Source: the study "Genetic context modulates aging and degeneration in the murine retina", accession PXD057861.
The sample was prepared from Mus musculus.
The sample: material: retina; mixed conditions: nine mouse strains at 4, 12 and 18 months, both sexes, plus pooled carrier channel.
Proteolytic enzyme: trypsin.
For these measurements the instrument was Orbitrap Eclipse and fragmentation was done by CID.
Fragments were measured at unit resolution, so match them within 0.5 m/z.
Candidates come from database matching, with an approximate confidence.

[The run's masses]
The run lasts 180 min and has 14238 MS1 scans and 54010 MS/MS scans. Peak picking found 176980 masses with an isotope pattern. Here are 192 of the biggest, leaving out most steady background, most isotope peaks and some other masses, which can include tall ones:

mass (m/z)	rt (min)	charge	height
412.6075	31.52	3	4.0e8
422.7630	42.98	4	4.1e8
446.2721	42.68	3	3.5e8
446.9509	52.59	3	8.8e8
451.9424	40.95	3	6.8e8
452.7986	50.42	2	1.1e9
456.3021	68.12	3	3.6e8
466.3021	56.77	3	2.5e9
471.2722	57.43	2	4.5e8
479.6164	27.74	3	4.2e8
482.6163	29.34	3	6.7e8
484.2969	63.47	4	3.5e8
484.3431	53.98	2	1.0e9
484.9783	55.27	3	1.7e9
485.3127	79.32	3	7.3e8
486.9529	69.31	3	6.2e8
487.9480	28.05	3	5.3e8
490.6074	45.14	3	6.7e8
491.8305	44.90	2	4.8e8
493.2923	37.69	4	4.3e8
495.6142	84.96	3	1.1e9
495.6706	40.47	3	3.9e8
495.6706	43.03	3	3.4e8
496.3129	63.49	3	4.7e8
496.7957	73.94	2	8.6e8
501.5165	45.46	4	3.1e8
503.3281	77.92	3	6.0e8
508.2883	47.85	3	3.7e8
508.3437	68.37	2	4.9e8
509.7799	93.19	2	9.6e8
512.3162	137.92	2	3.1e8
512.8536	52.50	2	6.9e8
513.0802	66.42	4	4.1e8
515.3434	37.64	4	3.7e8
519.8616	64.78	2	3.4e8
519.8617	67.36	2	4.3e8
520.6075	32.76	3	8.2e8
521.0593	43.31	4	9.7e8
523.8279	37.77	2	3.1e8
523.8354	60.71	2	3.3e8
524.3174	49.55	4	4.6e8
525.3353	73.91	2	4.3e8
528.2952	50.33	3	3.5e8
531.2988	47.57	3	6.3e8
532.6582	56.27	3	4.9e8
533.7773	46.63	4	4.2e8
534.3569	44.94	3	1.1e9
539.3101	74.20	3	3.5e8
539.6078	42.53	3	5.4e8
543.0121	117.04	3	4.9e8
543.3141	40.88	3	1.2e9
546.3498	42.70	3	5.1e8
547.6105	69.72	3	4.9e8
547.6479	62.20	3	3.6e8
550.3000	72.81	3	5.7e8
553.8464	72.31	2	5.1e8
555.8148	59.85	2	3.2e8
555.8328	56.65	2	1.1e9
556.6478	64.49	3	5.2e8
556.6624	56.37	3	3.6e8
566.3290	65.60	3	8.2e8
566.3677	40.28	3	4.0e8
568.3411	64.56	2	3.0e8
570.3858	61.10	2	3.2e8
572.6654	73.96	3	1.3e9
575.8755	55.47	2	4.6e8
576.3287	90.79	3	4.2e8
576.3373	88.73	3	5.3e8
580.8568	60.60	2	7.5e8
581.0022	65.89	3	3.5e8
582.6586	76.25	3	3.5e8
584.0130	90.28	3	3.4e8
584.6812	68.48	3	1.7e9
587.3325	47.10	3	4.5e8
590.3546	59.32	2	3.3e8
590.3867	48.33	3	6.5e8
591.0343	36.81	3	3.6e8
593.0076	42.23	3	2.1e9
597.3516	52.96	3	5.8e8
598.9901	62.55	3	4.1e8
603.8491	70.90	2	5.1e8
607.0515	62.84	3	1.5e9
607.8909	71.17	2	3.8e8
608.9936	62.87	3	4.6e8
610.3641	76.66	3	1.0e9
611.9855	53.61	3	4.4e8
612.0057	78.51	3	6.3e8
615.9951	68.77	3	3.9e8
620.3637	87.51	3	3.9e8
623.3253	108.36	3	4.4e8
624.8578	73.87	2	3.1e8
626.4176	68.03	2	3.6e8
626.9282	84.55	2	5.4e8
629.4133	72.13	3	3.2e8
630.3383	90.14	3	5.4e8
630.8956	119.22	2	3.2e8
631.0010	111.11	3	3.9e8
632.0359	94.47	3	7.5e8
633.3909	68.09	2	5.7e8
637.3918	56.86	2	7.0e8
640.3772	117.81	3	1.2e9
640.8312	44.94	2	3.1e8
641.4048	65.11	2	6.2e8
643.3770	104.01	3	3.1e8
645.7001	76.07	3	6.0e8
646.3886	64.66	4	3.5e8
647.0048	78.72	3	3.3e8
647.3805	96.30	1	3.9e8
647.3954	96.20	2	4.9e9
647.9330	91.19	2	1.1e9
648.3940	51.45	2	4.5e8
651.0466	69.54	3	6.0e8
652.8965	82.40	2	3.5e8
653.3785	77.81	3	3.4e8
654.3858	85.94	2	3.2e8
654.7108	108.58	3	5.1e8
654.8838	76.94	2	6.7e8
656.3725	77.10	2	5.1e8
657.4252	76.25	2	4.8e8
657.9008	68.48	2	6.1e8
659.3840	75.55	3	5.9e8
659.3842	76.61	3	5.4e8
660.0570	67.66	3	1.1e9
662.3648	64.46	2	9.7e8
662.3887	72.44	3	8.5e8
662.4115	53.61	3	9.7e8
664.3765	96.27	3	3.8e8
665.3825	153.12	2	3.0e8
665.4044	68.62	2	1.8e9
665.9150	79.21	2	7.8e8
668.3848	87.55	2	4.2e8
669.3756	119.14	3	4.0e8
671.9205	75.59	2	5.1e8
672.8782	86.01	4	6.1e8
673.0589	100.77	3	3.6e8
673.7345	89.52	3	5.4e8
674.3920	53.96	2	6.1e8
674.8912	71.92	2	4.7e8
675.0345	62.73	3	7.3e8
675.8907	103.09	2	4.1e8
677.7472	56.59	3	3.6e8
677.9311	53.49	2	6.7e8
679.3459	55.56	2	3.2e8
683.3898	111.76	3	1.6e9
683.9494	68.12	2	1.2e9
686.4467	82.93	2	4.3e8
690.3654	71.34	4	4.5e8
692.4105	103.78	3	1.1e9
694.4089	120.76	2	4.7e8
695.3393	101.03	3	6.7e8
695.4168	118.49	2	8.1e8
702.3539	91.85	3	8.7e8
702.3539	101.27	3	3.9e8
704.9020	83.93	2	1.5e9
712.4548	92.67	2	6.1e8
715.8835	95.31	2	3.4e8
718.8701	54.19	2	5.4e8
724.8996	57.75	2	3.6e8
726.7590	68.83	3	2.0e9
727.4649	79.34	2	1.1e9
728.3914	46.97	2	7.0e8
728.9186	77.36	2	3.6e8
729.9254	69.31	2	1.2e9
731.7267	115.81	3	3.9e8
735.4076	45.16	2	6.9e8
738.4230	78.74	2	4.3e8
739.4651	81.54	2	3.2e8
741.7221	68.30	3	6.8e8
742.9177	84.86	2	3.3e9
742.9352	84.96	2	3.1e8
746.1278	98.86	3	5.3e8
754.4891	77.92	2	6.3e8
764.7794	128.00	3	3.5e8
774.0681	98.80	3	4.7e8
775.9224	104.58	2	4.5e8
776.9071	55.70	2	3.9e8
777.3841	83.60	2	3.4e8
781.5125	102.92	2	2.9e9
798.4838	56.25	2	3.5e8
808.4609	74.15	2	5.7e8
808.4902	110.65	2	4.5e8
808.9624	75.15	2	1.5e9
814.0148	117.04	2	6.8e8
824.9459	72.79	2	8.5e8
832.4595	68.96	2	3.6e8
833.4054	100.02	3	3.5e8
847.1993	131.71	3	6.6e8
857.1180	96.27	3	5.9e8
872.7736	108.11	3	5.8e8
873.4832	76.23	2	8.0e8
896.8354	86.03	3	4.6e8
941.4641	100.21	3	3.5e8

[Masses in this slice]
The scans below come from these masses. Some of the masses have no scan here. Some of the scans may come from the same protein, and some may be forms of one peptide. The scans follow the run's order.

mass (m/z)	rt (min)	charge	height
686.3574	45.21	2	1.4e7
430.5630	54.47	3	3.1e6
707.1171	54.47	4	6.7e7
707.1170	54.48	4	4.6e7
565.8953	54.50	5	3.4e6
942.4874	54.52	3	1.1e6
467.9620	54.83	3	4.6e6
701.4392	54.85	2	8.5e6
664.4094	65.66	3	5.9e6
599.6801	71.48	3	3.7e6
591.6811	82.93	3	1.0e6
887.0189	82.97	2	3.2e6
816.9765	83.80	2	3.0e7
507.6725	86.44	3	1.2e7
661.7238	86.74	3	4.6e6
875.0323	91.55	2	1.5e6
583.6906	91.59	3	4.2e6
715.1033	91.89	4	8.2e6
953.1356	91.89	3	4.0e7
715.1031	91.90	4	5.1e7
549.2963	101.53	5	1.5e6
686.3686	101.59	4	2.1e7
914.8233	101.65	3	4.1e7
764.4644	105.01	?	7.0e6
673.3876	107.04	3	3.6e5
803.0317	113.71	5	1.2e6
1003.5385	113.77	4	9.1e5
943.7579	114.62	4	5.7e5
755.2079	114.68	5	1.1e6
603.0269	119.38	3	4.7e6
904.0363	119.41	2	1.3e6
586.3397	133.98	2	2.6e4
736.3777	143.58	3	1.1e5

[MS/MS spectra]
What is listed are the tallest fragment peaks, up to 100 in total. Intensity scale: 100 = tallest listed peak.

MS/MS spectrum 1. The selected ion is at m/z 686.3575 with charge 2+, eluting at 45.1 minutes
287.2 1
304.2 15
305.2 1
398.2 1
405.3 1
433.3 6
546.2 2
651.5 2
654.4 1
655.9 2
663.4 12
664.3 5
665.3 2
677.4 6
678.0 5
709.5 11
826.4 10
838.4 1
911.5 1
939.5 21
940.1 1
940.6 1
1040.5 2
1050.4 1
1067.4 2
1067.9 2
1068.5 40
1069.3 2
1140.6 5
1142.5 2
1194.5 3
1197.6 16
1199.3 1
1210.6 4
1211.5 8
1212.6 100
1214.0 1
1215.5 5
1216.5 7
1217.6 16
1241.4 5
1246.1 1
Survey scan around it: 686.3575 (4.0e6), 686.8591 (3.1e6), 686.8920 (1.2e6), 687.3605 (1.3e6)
Explained peaks: 663.4 is y5+; 826.4 is y6+; 939.5 is y7+; 433.3 is b1+; 709.5 is b3+; 1197.6 is b7+; 1068.5 is a6+; 677.4 is precursor-H2O++; 664.3 is y5+ 13C
ID: [TMTpro]-QLYEEETR, confident, 98%
Source protein: Keratin, type II cuticular 87 (Krt87, Q6IMF0) (or a close relative)

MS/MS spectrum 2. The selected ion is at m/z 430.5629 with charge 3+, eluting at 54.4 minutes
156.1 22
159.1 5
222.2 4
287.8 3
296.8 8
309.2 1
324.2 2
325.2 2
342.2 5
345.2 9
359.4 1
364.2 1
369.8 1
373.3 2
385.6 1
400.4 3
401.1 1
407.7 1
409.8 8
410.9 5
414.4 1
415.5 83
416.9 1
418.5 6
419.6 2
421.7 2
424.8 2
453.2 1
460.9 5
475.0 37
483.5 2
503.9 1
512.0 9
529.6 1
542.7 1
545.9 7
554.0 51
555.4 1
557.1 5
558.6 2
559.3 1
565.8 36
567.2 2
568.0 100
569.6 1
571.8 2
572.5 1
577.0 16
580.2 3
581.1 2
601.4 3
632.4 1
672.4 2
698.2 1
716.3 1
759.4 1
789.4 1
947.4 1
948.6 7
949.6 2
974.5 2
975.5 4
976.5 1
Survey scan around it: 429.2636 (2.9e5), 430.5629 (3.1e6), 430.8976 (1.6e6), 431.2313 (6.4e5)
Explained peaks: 156.1 is y1+; 342.2 is y2+; 601.4 is y4+; 418.5 is b1+; 287.8 is b2++; 345.2 is b3++; 948.6 is b5+; 475.0 is b5++; 568.0 is b6++; 424.8 is precursor-H2O+++; 159.1 is imm(W); 419.6 is b1+ 13C; 949.6 is b5+ 13C
ID: [TMTpro]-IRDMQWH, confident, 99%
Source protein: Beta-crystallin B2 (Crybb2, P62696)

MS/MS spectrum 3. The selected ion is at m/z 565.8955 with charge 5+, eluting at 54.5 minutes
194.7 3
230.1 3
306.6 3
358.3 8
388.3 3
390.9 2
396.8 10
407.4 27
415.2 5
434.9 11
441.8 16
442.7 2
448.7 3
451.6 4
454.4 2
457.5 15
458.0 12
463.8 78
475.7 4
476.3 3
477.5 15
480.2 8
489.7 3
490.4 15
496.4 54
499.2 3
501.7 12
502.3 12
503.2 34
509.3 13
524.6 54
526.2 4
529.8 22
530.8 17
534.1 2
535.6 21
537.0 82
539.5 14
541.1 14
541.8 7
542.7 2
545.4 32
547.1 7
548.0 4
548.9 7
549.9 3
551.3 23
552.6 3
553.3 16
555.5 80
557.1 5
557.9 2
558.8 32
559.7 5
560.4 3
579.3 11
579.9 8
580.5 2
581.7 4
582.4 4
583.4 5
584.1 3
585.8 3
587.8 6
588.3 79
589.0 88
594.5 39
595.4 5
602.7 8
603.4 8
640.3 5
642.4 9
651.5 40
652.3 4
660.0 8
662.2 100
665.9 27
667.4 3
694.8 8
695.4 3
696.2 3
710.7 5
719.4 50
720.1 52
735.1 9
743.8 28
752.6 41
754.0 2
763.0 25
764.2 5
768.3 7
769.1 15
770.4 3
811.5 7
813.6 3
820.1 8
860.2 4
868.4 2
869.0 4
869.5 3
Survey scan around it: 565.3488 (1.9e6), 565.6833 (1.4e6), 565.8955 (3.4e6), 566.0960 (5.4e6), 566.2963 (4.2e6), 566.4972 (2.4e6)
Explained peaks: 813.6 is y7+; 407.4 is y7++; 524.6 is y9++; 662.2 is y12++; 441.8 is y12+++; 719.4 is y13++; 480.2 is y13+++; 763.0 is y14++; 509.3 is y14+++; 820.1 is y15++; 640.3 is b3+; 537.0 is b4++; 594.5 is b5++; 651.5 is b6++; 752.6 is b8++; 588.3 is y5+ or y11++
ID: [TMTpro]-GDYK[TMTpro]DNSDFGAPHPQVQSVR, confident, 99%
Source protein: Beta-crystallin B2 (Crybb2, P62696)

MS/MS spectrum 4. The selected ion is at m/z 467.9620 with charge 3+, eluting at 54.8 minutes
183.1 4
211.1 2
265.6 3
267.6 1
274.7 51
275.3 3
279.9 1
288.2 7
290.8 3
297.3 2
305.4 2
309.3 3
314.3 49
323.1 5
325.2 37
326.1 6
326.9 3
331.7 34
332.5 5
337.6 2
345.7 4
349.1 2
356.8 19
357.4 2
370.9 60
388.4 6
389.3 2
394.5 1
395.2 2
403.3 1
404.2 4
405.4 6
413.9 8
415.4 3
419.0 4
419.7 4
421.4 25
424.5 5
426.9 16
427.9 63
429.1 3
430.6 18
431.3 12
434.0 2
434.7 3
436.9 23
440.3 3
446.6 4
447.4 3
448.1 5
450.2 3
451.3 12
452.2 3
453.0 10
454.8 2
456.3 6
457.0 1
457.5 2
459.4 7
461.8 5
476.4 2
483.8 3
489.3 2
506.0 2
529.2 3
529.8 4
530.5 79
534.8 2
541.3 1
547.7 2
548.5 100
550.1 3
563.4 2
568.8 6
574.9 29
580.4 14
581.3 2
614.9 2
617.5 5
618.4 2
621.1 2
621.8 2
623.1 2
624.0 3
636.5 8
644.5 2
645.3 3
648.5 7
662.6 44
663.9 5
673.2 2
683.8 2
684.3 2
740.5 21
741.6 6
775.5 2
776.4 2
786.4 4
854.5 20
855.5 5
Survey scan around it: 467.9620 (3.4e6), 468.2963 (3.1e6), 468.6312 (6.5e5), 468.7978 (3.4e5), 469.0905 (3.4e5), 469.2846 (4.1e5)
Explained peaks: 451.3 is y1+; 548.5 is y2+; 274.7 is y2++; 662.6 is y3+; 775.5 is y4+; 436.9 is y5++; 314.3 is b3++; 740.5 is b4+; 370.9 is b4++; 854.5 is b5+; 427.9 is b5++; 530.5 is b2+ or y2-H2O+; 452.2 is y1+ 13C; 741.6 is b4+ 13C; 855.5 is b5+ 13C
ID: [TMTpro]-PQPLNPK[TMTpro], confident, 98%
Source protein: Beta-crystallin B2 (Crybb2, P62696)

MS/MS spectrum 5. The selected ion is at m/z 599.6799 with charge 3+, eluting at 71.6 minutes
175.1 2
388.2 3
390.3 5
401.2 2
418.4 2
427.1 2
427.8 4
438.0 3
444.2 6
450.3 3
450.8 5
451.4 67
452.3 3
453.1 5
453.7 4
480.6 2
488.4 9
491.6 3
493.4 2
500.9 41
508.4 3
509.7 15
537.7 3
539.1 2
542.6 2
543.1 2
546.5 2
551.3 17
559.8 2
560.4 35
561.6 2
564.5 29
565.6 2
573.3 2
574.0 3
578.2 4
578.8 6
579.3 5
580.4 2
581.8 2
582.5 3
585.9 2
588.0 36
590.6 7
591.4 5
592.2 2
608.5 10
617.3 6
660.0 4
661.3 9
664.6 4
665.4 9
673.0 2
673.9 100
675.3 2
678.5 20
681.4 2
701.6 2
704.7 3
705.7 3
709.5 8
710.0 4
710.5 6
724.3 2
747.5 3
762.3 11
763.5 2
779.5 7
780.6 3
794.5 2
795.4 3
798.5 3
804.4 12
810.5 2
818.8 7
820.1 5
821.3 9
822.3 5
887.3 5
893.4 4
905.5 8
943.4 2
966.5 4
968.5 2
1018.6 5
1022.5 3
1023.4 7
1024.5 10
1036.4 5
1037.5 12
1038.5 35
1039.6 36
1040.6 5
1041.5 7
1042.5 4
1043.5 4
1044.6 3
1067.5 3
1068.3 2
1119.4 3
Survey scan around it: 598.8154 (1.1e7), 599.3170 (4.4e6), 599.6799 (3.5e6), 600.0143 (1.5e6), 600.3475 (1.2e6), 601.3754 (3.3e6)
Explained peaks: 451.4 is y1+; 564.5 is y2+; 678.5 is y3+; 779.5 is y4+; 675.3 is b4+; 804.4 is b5+; 905.5 is b6+; 1018.6 is b7+; 509.7 is b7++; 560.4 is b8++; 673.9 is b10++; 488.4 is y6-H2O++; 500.9 is b7-H2O++; 551.3 is b8-H2O++; 608.5 is b9-H2O++; 452.3 is y1+ 13C; 565.6 is y2+ 13C; 780.6 is y4+ 13C
ID: [TMTpro]-EGSPETLTNLK[TMTpro], confident, 99%
Source protein: Very-long-chain (3R)-3-hydroxyacyl-CoA dehydratase 3 (Hacd3, Q8K2C9)

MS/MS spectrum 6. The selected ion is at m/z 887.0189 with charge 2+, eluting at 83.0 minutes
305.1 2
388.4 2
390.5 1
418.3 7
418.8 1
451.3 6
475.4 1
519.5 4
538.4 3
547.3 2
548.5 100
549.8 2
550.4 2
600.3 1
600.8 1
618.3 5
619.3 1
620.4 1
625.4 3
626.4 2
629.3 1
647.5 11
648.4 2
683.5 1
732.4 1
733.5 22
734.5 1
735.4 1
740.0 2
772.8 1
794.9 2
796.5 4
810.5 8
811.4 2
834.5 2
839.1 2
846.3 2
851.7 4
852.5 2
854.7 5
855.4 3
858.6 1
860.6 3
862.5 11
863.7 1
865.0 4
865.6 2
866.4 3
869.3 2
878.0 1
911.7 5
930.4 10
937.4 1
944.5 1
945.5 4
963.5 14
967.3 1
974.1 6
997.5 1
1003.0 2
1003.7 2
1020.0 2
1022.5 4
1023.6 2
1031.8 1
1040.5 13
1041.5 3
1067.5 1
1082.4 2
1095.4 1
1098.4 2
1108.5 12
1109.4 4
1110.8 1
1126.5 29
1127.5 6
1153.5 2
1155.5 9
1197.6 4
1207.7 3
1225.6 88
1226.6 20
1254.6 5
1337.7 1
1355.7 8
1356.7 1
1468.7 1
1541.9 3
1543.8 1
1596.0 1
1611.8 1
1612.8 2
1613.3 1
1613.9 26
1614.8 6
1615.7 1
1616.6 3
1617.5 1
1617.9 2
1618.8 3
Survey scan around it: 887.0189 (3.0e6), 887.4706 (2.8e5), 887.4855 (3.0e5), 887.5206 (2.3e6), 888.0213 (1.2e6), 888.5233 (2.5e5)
Explained peaks: 451.3 is y1+; 548.5 is y2+; 796.5 is y4+; 1040.5 is y6+; 733.5 is b4+; 1225.6 is b8+; 1022.5 is y6-H2O+; 1207.7 is b8-H2O+; 1197.6 is a8+; 734.5 is b4+ 13C; 1023.6 is y6-H2O+ 13C; 1041.5 is y6+ 13C; 1226.6 is b8+ 13C
ID: [TMTpro]-FAPIMITM[Oxidation]PK[TMTpro], probable, 95%
Source protein: Cartilage intermediate layer protein 1 (Cilp, Q66K08)

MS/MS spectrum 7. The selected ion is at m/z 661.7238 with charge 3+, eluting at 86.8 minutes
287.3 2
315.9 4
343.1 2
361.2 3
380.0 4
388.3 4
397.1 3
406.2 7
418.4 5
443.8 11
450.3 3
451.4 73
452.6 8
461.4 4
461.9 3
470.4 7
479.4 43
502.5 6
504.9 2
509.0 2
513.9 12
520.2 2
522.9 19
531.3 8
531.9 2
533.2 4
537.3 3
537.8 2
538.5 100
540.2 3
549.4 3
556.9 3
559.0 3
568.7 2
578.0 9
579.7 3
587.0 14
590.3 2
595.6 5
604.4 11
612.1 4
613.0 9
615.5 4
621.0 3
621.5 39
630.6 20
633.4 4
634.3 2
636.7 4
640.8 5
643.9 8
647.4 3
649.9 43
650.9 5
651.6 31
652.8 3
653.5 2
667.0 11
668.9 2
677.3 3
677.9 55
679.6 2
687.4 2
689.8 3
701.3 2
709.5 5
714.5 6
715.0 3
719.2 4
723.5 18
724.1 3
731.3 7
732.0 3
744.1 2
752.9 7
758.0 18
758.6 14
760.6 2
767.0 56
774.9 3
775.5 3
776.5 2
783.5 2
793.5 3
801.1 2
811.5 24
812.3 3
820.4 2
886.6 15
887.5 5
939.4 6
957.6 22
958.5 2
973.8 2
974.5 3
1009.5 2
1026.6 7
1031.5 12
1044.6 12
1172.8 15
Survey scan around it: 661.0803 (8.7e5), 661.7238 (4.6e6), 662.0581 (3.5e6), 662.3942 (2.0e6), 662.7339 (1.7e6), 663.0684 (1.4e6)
Explained peaks: 451.4 is y1+; 538.5 is y2+; 651.6 is y3+; 811.5 is y4+; 1026.6 is y6+; 418.4 is b1+; 531.3 is b2+; 630.6 is b3+; 758.6 is b4+; 886.6 is b5+; 443.8 is b5++; 957.6 is b6+; 479.4 is b6++; 1044.6 is b7+; 522.9 is b7++; 1172.8 is b8+; 587.0 is b8++; 667.0 is b9++; 723.5 is b10++; 767.0 is b11++; 604.4 is y8-H2O++; 578.0 is b8-H2O++; 758.0 is b11-H2O++; 513.9 is y6++ or b7-H2O++; 812.3 is y4+ 13C; 887.5 is b5+ 13C; 958.5 is b6+ 13C
ID: [TMTpro]-LLVQQASQC[Carbamidomethyl]LSK[TMTpro], confident, 99%
Source protein: Heterogeneous nuclear ribonucleoprotein U-like protein 2 (Hnrnpul2, Q00PI9)

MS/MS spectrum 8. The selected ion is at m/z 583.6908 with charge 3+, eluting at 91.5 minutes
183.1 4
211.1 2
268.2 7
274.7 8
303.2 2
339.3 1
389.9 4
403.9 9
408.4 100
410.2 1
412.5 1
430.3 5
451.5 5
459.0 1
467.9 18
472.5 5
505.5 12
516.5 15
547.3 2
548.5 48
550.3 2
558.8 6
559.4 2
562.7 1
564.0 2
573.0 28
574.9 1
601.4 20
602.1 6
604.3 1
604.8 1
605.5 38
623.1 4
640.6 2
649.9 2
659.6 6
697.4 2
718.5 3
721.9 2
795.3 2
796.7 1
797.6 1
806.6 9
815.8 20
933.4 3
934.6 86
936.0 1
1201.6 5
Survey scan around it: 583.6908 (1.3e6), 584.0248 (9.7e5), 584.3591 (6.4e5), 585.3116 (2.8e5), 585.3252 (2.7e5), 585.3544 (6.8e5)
Explained peaks: 451.5 is y1+; 548.5 is y2+; 274.7 is y2++; 605.5 is y3+; 303.2 is y3++; 718.5 is y4+; 815.8 is y5+; 408.4 is y5++; 472.5 is y6++; 623.1 is y9++; 505.5 is b2+; 659.6 is b4+; 806.6 is b5+; 403.9 is b5++; 934.6 is b6+; 467.9 is b6++; 516.5 is b7++; 573.0 is b8++; 1201.6 is b9+; 601.4 is b9++; 649.9 is b10++; 564.0 is b8-H2O++
ID: [TMTpro]-SLPGFQPIGPK[TMTpro], confident, 99%
Source protein: Purkinje cell protein 2 (Pcp2, P12660)

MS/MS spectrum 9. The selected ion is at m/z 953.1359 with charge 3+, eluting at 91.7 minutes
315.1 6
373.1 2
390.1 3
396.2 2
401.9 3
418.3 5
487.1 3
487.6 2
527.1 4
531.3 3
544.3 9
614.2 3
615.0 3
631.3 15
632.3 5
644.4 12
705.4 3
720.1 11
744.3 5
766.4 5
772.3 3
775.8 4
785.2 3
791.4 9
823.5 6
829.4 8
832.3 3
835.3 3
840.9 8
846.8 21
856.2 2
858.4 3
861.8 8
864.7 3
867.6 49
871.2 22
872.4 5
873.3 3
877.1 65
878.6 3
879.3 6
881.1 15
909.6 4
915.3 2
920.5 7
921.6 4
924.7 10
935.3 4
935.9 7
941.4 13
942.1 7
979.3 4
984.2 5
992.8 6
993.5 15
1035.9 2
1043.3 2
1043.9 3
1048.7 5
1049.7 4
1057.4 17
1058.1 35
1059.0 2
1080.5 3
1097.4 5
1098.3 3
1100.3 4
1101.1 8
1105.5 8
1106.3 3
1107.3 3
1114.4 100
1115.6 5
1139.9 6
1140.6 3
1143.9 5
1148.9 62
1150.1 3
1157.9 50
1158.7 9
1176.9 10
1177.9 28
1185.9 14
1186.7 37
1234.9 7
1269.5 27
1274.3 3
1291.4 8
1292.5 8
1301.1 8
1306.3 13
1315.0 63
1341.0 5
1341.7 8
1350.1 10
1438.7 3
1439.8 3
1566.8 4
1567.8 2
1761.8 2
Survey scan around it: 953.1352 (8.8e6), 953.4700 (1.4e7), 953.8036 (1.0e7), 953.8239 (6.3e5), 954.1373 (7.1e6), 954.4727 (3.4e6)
Explained peaks: 390.1 is y3+; 487.1 is y4+; 544.3 is y5+; 631.3 is y6+; 744.3 is y7+; 1097.4 is y10+; 1291.4 is y12+; 840.9 is y15++; 418.3 is b1+; 531.3 is b2+; 644.4 is b3+; 920.5 is b5+; 1438.7 is b9+; 720.1 is b9++; 881.1 is b12++; 924.7 is b13++; 1057.4 is b15++; 1114.4 is b16++; 1157.9 is b17++; 1185.9 is b18++; 1234.9 is b19++; 1315.0 is b20++; 877.1 is b20+++; 1080.5 is y10-NH3+; 1148.9 is b17-H2O++; 791.4 is b4+ or b18+++; 1177.9 is b7+ or b18-NH3++; 632.3 is y6+ 13C; 921.6 is b5+ 13C; 1098.3 is y10+ 13C; 1292.5 is y12+ 13C; 1439.8 is b9+ 13C
ID: [TMTpro]-IIIFEQENFQGHSHELSGPC[Carbamidomethyl]PN, confident, 99%
Source protein: Beta-crystallin B2 (Crybb2, P62696)

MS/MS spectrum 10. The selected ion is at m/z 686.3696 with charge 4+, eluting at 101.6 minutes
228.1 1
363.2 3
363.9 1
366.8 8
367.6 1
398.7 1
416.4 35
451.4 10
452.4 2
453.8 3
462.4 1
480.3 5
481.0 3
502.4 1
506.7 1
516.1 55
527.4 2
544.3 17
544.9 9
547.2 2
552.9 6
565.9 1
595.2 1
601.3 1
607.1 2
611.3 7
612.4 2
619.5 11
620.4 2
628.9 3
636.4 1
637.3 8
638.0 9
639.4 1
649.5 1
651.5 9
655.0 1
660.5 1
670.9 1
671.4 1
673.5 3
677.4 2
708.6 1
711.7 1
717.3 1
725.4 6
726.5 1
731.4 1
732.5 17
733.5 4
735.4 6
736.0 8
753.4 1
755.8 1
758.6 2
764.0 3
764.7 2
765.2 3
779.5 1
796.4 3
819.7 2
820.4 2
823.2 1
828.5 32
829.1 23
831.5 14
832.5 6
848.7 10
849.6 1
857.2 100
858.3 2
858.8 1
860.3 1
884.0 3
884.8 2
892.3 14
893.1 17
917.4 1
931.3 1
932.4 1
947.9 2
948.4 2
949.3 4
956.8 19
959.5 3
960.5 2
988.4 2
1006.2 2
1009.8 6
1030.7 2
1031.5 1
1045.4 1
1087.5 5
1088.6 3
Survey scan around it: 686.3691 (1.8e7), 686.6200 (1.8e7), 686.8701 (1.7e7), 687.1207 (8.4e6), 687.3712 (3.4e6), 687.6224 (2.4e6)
Explained peaks: 451.4 is y1+; 611.3 is y2+; 725.4 is y3+; 363.2 is y3++; 796.4 is y4+; 637.3 is y8++; 828.5 is y11++; 857.2 is y12++; 892.3 is y13++; 956.8 is y14++; 1006.2 is y15++; 619.5 is b4+; 732.5 is b5+; 366.8 is b5++; 831.5 is b6+; 416.4 is b6++; 959.5 is b7+; 1030.7 is b8+; 516.1 is b8++; 1087.5 is b9+; 544.3 is b9++; 735.4 is b12++; 764.0 is b13++; 1009.8 is b17++; 452.4 is y1+ 13C; 612.4 is y2+ 13C; 620.4 is b4+ 13C; 726.5 is y3+ 13C; 733.5 is b5+ 13C; 832.5 is b6+ 13C; 960.5 is b7+ 13C; 1031.5 is b8+ 13C; 1088.6 is b9+ 13C
ID: [TMTpro]-AGSVLVQAGPWVGYEQANC[Carbamidomethyl]K[TMTpro], confident, 99%
Source protein: Beta-crystallin B2 (Crybb2, P62696)

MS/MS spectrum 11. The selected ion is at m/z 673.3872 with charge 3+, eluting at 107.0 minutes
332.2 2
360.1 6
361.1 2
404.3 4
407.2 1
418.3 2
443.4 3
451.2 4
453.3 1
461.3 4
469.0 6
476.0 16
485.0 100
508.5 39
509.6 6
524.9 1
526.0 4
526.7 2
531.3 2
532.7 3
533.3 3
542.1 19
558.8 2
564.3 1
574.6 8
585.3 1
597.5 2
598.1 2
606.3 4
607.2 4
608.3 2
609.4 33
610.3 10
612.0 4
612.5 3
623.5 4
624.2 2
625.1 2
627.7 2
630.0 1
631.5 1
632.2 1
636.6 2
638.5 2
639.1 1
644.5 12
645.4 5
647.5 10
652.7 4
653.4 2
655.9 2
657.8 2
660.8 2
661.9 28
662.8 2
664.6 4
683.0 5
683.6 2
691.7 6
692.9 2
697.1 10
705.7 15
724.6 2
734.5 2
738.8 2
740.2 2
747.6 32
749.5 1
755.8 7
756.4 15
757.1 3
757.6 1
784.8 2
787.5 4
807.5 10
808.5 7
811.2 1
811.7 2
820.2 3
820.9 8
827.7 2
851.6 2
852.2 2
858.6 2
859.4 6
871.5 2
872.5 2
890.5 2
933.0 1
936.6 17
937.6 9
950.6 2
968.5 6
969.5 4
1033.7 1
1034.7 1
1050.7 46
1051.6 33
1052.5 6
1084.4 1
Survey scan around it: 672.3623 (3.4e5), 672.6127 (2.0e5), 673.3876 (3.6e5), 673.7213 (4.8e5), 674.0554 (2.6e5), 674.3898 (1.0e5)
Explained peaks: 508.5 is y2+; 609.4 is y3+; 756.4 is y4+; 871.5 is y5+; 968.5 is y6+; 485.0 is y6++; 542.1 is y7++; 606.3 is y8++; 531.3 is b2+; 644.5 is b3+; 807.5 is b4+; 936.6 is b5+; 1050.7 is b6+; 705.7 is b9++; 950.6 is y6-H2O+; 476.0 is y6-H2O++; 509.6 is y2+ 13C; 610.3 is y3+ 13C; 645.4 is b3+ 13C; 937.6 is b5+ 13C; 969.5 is y6+ 13C; 1051.6 is b6+ 13C
ID: [TMTpro]-IILYENPN[Deamidated]FTGK[TMTpro], probable, 95%
Source protein: Beta-crystallin B2 (Crybb2, P62696)

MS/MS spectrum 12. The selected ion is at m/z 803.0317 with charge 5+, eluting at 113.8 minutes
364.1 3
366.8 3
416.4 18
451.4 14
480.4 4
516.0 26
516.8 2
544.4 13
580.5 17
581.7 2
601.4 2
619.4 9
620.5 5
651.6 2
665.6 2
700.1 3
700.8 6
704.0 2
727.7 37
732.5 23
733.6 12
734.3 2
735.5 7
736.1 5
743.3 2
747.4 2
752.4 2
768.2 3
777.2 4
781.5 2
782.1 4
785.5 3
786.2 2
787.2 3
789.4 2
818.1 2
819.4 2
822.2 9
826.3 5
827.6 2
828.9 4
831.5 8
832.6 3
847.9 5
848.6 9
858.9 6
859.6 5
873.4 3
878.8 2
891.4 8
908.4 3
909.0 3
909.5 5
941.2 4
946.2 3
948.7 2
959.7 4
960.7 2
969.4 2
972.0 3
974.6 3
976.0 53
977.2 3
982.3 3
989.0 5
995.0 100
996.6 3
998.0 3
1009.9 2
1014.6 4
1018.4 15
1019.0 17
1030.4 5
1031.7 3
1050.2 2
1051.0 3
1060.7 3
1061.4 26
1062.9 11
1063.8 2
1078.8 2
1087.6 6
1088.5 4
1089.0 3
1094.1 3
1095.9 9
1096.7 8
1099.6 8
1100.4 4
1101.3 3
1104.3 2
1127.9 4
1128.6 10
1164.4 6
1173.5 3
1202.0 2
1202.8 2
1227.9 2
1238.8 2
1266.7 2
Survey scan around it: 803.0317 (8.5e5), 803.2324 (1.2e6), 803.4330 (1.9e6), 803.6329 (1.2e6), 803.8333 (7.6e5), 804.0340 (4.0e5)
Compared with scan 10, the neutral mass is about 1268.67 Da heavier. The peaks in common include scan 10's b4+, b5+, b6+, b6++, b8++, b9+, b9++ and y1+.
Explained peaks: 451.4 is y1+; 580.5 is y2+; 976.0 is y19+++; 1018.4 is y21+++; 619.4 is b4+; 732.5 is b5+; 831.5 is b6+; 416.4 is b6++; 516.0 is b8++; 1087.6 is b9+; 544.4 is b9++; 601.4 is b4-H2O+; 581.7 is y2+ 13C; 733.6 is b5+ 13C; 832.6 is b6+ 13C; 1088.5 is b9+ 13C
ID: [TMTpro]-AGSVLVQAGPWVGYEQANC[Carbamidomethyl]K[TMTpro]GEQFVFEK[TMTpro], confident, 99%
Source protein: Beta-crystallin B2 (Crybb2, P62696)

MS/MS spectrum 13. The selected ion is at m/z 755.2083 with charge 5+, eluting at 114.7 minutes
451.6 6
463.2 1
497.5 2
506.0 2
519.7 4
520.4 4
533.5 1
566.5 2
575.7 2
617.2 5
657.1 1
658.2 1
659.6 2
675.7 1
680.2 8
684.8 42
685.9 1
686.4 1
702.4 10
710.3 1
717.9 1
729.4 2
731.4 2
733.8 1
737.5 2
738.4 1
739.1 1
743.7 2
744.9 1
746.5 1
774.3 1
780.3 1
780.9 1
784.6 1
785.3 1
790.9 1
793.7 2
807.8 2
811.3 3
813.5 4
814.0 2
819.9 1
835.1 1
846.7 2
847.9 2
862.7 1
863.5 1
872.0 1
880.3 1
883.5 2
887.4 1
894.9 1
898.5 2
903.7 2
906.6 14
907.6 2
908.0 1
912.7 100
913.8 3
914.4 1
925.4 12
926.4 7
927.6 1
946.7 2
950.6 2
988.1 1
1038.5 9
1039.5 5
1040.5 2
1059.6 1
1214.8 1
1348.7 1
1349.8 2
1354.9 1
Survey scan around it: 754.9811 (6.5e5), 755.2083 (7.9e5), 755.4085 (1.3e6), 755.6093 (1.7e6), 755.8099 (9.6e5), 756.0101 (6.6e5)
Explained peaks: 617.2 is y8++; 813.5 is y20+++; 811.3 is b4+; 925.4 is b5+; 1038.5 is b6+; 519.7 is b6++; 702.4 is y17+++ or y10++; 906.6 is y23-H2O+++ or y23-NH3+++; 926.4 is b5+ 13C; 1039.5 is b6+ 13C
ID: [TMTpro]-LDYDNIPTVVFSHPPIGTVGLTEDEAVHK[TMTpro], probable, 90%
Source protein: Glutathione reductase, mitochondrial (Gsr, P47791)

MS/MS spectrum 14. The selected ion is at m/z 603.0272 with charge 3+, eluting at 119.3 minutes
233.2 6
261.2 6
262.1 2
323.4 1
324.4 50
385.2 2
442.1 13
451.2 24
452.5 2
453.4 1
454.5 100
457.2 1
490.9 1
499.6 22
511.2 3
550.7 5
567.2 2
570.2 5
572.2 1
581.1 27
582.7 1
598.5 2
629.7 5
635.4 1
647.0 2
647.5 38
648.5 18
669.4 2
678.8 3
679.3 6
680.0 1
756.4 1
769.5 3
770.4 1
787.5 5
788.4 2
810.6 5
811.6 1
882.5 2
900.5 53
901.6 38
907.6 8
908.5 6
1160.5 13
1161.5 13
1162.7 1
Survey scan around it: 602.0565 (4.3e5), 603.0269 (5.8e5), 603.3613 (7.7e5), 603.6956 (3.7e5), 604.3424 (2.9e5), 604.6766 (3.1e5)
Explained peaks: 451.2 is y1+; 647.5 is y3+; 324.4 is y3++; 810.6 is y4+; 907.6 is y5+; 454.5 is y5++; 511.2 is y6++; 787.5 is b4+; 900.5 is b5+; 499.6 is b6++; 1160.5 is b7+; 581.1 is b7++; 769.5 is b4-H2O+; 442.1 is b5-H2O++; 648.5 is y3+ 13C; 770.4 is b4-H2O+ 13C; 788.4 is b4+ 13C; 811.6 is y4+ 13C; 901.6 is b5+ 13C; 908.5 is y5+ 13C
ID: [TMTpro]-FSFTLPYPVK[TMTpro], confident, 99%
Source protein: Very-long-chain (3R)-3-hydroxyacyl-CoA dehydratase 3 (Hacd3, Q8K2C9)

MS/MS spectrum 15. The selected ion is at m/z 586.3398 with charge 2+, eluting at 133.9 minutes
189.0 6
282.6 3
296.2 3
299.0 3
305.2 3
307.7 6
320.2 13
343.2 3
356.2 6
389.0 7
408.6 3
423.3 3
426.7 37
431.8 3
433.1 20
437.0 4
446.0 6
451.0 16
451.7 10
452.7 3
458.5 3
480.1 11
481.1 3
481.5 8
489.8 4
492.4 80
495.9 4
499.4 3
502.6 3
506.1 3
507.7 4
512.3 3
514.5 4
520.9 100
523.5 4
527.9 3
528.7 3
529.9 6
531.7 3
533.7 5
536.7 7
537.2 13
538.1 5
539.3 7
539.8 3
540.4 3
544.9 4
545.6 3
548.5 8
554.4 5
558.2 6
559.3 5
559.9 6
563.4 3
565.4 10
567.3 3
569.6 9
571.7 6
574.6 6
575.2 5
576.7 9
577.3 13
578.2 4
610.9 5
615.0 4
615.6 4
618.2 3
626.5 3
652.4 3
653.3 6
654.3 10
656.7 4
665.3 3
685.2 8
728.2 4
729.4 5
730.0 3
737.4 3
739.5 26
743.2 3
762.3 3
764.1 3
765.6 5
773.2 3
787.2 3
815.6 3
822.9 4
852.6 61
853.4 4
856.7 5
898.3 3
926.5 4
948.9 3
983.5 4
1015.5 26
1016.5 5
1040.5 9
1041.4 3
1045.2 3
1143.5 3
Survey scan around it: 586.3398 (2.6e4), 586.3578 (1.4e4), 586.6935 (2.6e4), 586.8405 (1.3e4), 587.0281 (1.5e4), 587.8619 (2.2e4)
Explained peaks: 189.0 is y2+; 320.2 is y3+; 433.1 is y4+; 539.3 is b2+; 626.5 is b3+; 739.5 is b4+; 852.6 is b5+; 983.5 is b6+; 1040.5 is b7+; 577.3 is precursor-H2O++; 1041.4 is b7+ 13C
ID: [TMTpro]-YASILMGI, confident, 98%
Source protein: Vesicular glutamate transporter 1 (Slc17a7, Q3TXX4) (or a close relative)

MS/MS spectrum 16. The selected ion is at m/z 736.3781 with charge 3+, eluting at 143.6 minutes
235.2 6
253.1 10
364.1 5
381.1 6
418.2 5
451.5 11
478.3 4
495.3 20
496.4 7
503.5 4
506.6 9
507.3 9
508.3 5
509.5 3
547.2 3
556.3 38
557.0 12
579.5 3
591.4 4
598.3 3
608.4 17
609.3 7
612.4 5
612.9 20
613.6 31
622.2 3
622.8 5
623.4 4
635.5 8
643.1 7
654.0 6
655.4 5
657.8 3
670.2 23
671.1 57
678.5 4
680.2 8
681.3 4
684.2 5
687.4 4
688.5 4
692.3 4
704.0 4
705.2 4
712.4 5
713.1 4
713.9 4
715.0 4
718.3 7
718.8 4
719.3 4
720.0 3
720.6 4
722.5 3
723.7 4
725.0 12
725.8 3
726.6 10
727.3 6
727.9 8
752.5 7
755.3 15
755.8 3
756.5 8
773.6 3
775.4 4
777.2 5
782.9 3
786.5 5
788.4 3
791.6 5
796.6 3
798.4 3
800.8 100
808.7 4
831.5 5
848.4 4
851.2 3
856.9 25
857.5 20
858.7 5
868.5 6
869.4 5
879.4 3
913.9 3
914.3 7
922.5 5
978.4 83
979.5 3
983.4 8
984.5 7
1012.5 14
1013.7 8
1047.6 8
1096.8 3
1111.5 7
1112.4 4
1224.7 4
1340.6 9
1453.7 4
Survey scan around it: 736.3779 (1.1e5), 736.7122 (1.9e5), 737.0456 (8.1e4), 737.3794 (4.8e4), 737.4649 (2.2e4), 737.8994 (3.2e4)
Explained peaks: 253.1 is y2+; 381.1 is y3+; 495.3 is y4+; 608.4 is y5+; 755.3 is y6+; 868.5 is y7+; 598.3 is y10++; 418.2 is b1+; 752.5 is b4+; 1012.5 is b6+; 1111.5 is b7+; 556.3 is b7++; 1224.7 is b8+; 612.9 is b8++; 670.2 is b9++; 800.8 is b11++; 856.9 is b12++; 978.4 is b14++; 235.2 is y2-H2O+; 364.1 is y3-NH3+; 496.4 is y4+ 13C; 609.3 is y5+ 13C; 1013.7 is b6+ 13C; 1112.4 is b7+ 13C
ID: [TMTpro]-ISSC[Carbamidomethyl]MEVLDLFLNQPH, probable, 90%
Source protein: Fatty acid synthase (Fasn, P19096)

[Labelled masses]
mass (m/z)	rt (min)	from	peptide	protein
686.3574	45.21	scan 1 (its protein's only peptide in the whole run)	[TMTpro]-QLYEEETR	Krt87 (or a close relative) (rests on one peptide)
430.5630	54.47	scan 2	[TMTpro]-IRDMQWH	Crybb2
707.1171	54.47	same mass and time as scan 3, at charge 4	[TMTpro]-GDYK[TMTpro]DNSDFGAPHPQVQSVR	Crybb2
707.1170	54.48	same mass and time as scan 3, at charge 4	[TMTpro]-GDYK[TMTpro]DNSDFGAPHPQVQSVR	Crybb2
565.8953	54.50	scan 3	[TMTpro]-GDYK[TMTpro]DNSDFGAPHPQVQSVR	Crybb2
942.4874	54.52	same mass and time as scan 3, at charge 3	[TMTpro]-GDYK[TMTpro]DNSDFGAPHPQVQSVR	Crybb2
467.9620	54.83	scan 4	[TMTpro]-PQPLNPK[TMTpro]	Crybb2
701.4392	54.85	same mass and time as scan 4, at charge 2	[TMTpro]-PQPLNPK[TMTpro]	Crybb2
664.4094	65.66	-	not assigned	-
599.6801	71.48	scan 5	[TMTpro]-EGSPETLTNLK[TMTpro]	Hacd3
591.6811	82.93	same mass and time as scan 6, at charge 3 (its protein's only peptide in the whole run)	[TMTpro]-FAPIMITM[Oxidation]PK[TMTpro]	Cilp (rests on one peptide)
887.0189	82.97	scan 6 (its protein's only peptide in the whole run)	[TMTpro]-FAPIMITM[Oxidation]PK[TMTpro]	Cilp (rests on one peptide)
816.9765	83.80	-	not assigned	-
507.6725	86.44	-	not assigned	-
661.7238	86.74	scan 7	[TMTpro]-LLVQQASQC[Carbamidomethyl]LSK[TMTpro]	Hnrnpul2
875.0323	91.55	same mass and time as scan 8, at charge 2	[TMTpro]-SLPGFQPIGPK[TMTpro]	Pcp2
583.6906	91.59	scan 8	[TMTpro]-SLPGFQPIGPK[TMTpro]	Pcp2
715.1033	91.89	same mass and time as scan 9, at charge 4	[TMTpro]-IIIFEQENFQGHSHELSGPC[Carbamidomethyl]PN	Crybb2
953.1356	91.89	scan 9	[TMTpro]-IIIFEQENFQGHSHELSGPC[Carbamidomethyl]PN	Crybb2
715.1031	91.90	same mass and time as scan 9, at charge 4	[TMTpro]-IIIFEQENFQGHSHELSGPC[Carbamidomethyl]PN	Crybb2
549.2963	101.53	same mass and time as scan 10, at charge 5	[TMTpro]-AGSVLVQAGPWVGYEQANC[Carbamidomethyl]K[TMTpro]	Crybb2
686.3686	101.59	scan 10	[TMTpro]-AGSVLVQAGPWVGYEQANC[Carbamidomethyl]K[TMTpro]	Crybb2
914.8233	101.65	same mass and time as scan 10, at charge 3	[TMTpro]-AGSVLVQAGPWVGYEQANC[Carbamidomethyl]K[TMTpro]	Crybb2
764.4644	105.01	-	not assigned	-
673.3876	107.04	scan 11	[TMTpro]-IILYENPN[Deamidated]FTGK[TMTpro]	Crybb2
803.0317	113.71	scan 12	[TMTpro]-AGSVLVQAGPWVGYEQANC[Carbamidomethyl]K[TMTpro]GEQFVFEK[TMTpro]	Crybb2
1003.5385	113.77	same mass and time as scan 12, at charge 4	[TMTpro]-AGSVLVQAGPWVGYEQANC[Carbamidomethyl]K[TMTpro]GEQFVFEK[TMTpro]	Crybb2
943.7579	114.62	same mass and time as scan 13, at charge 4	[TMTpro]-LDYDNIPTVVFSHPPIGTVGLTEDEAVHK[TMTpro]	Gsr
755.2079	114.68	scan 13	[TMTpro]-LDYDNIPTVVFSHPPIGTVGLTEDEAVHK[TMTpro]	Gsr
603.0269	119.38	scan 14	[TMTpro]-FSFTLPYPVK[TMTpro]	Hacd3
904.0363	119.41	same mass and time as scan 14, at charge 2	[TMTpro]-FSFTLPYPVK[TMTpro]	Hacd3
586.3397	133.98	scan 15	[TMTpro]-YASILMGI	Slc17a7 (or a close relative)
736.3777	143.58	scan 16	[TMTpro]-ISSC[Carbamidomethyl]MEVLDLFLNQPH	Fasn

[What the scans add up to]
- Scans 2, 3, 4, 9, 10, 11 and 12: 7 peptides of Beta-crystallin B2 (Crybb2, P62696). These scans cover residues 12-40, 49-76, 109-120, 169-188 and 190-196 of its 205 residues.
- Scans 5 and 14: 2 peptides of Very-long-chain (3R)-3-hydroxyacyl-CoA dehydratase 3 (Hacd3, Q8K2C9). These scans cover residues 136-146 and 310-319 of its 362 residues.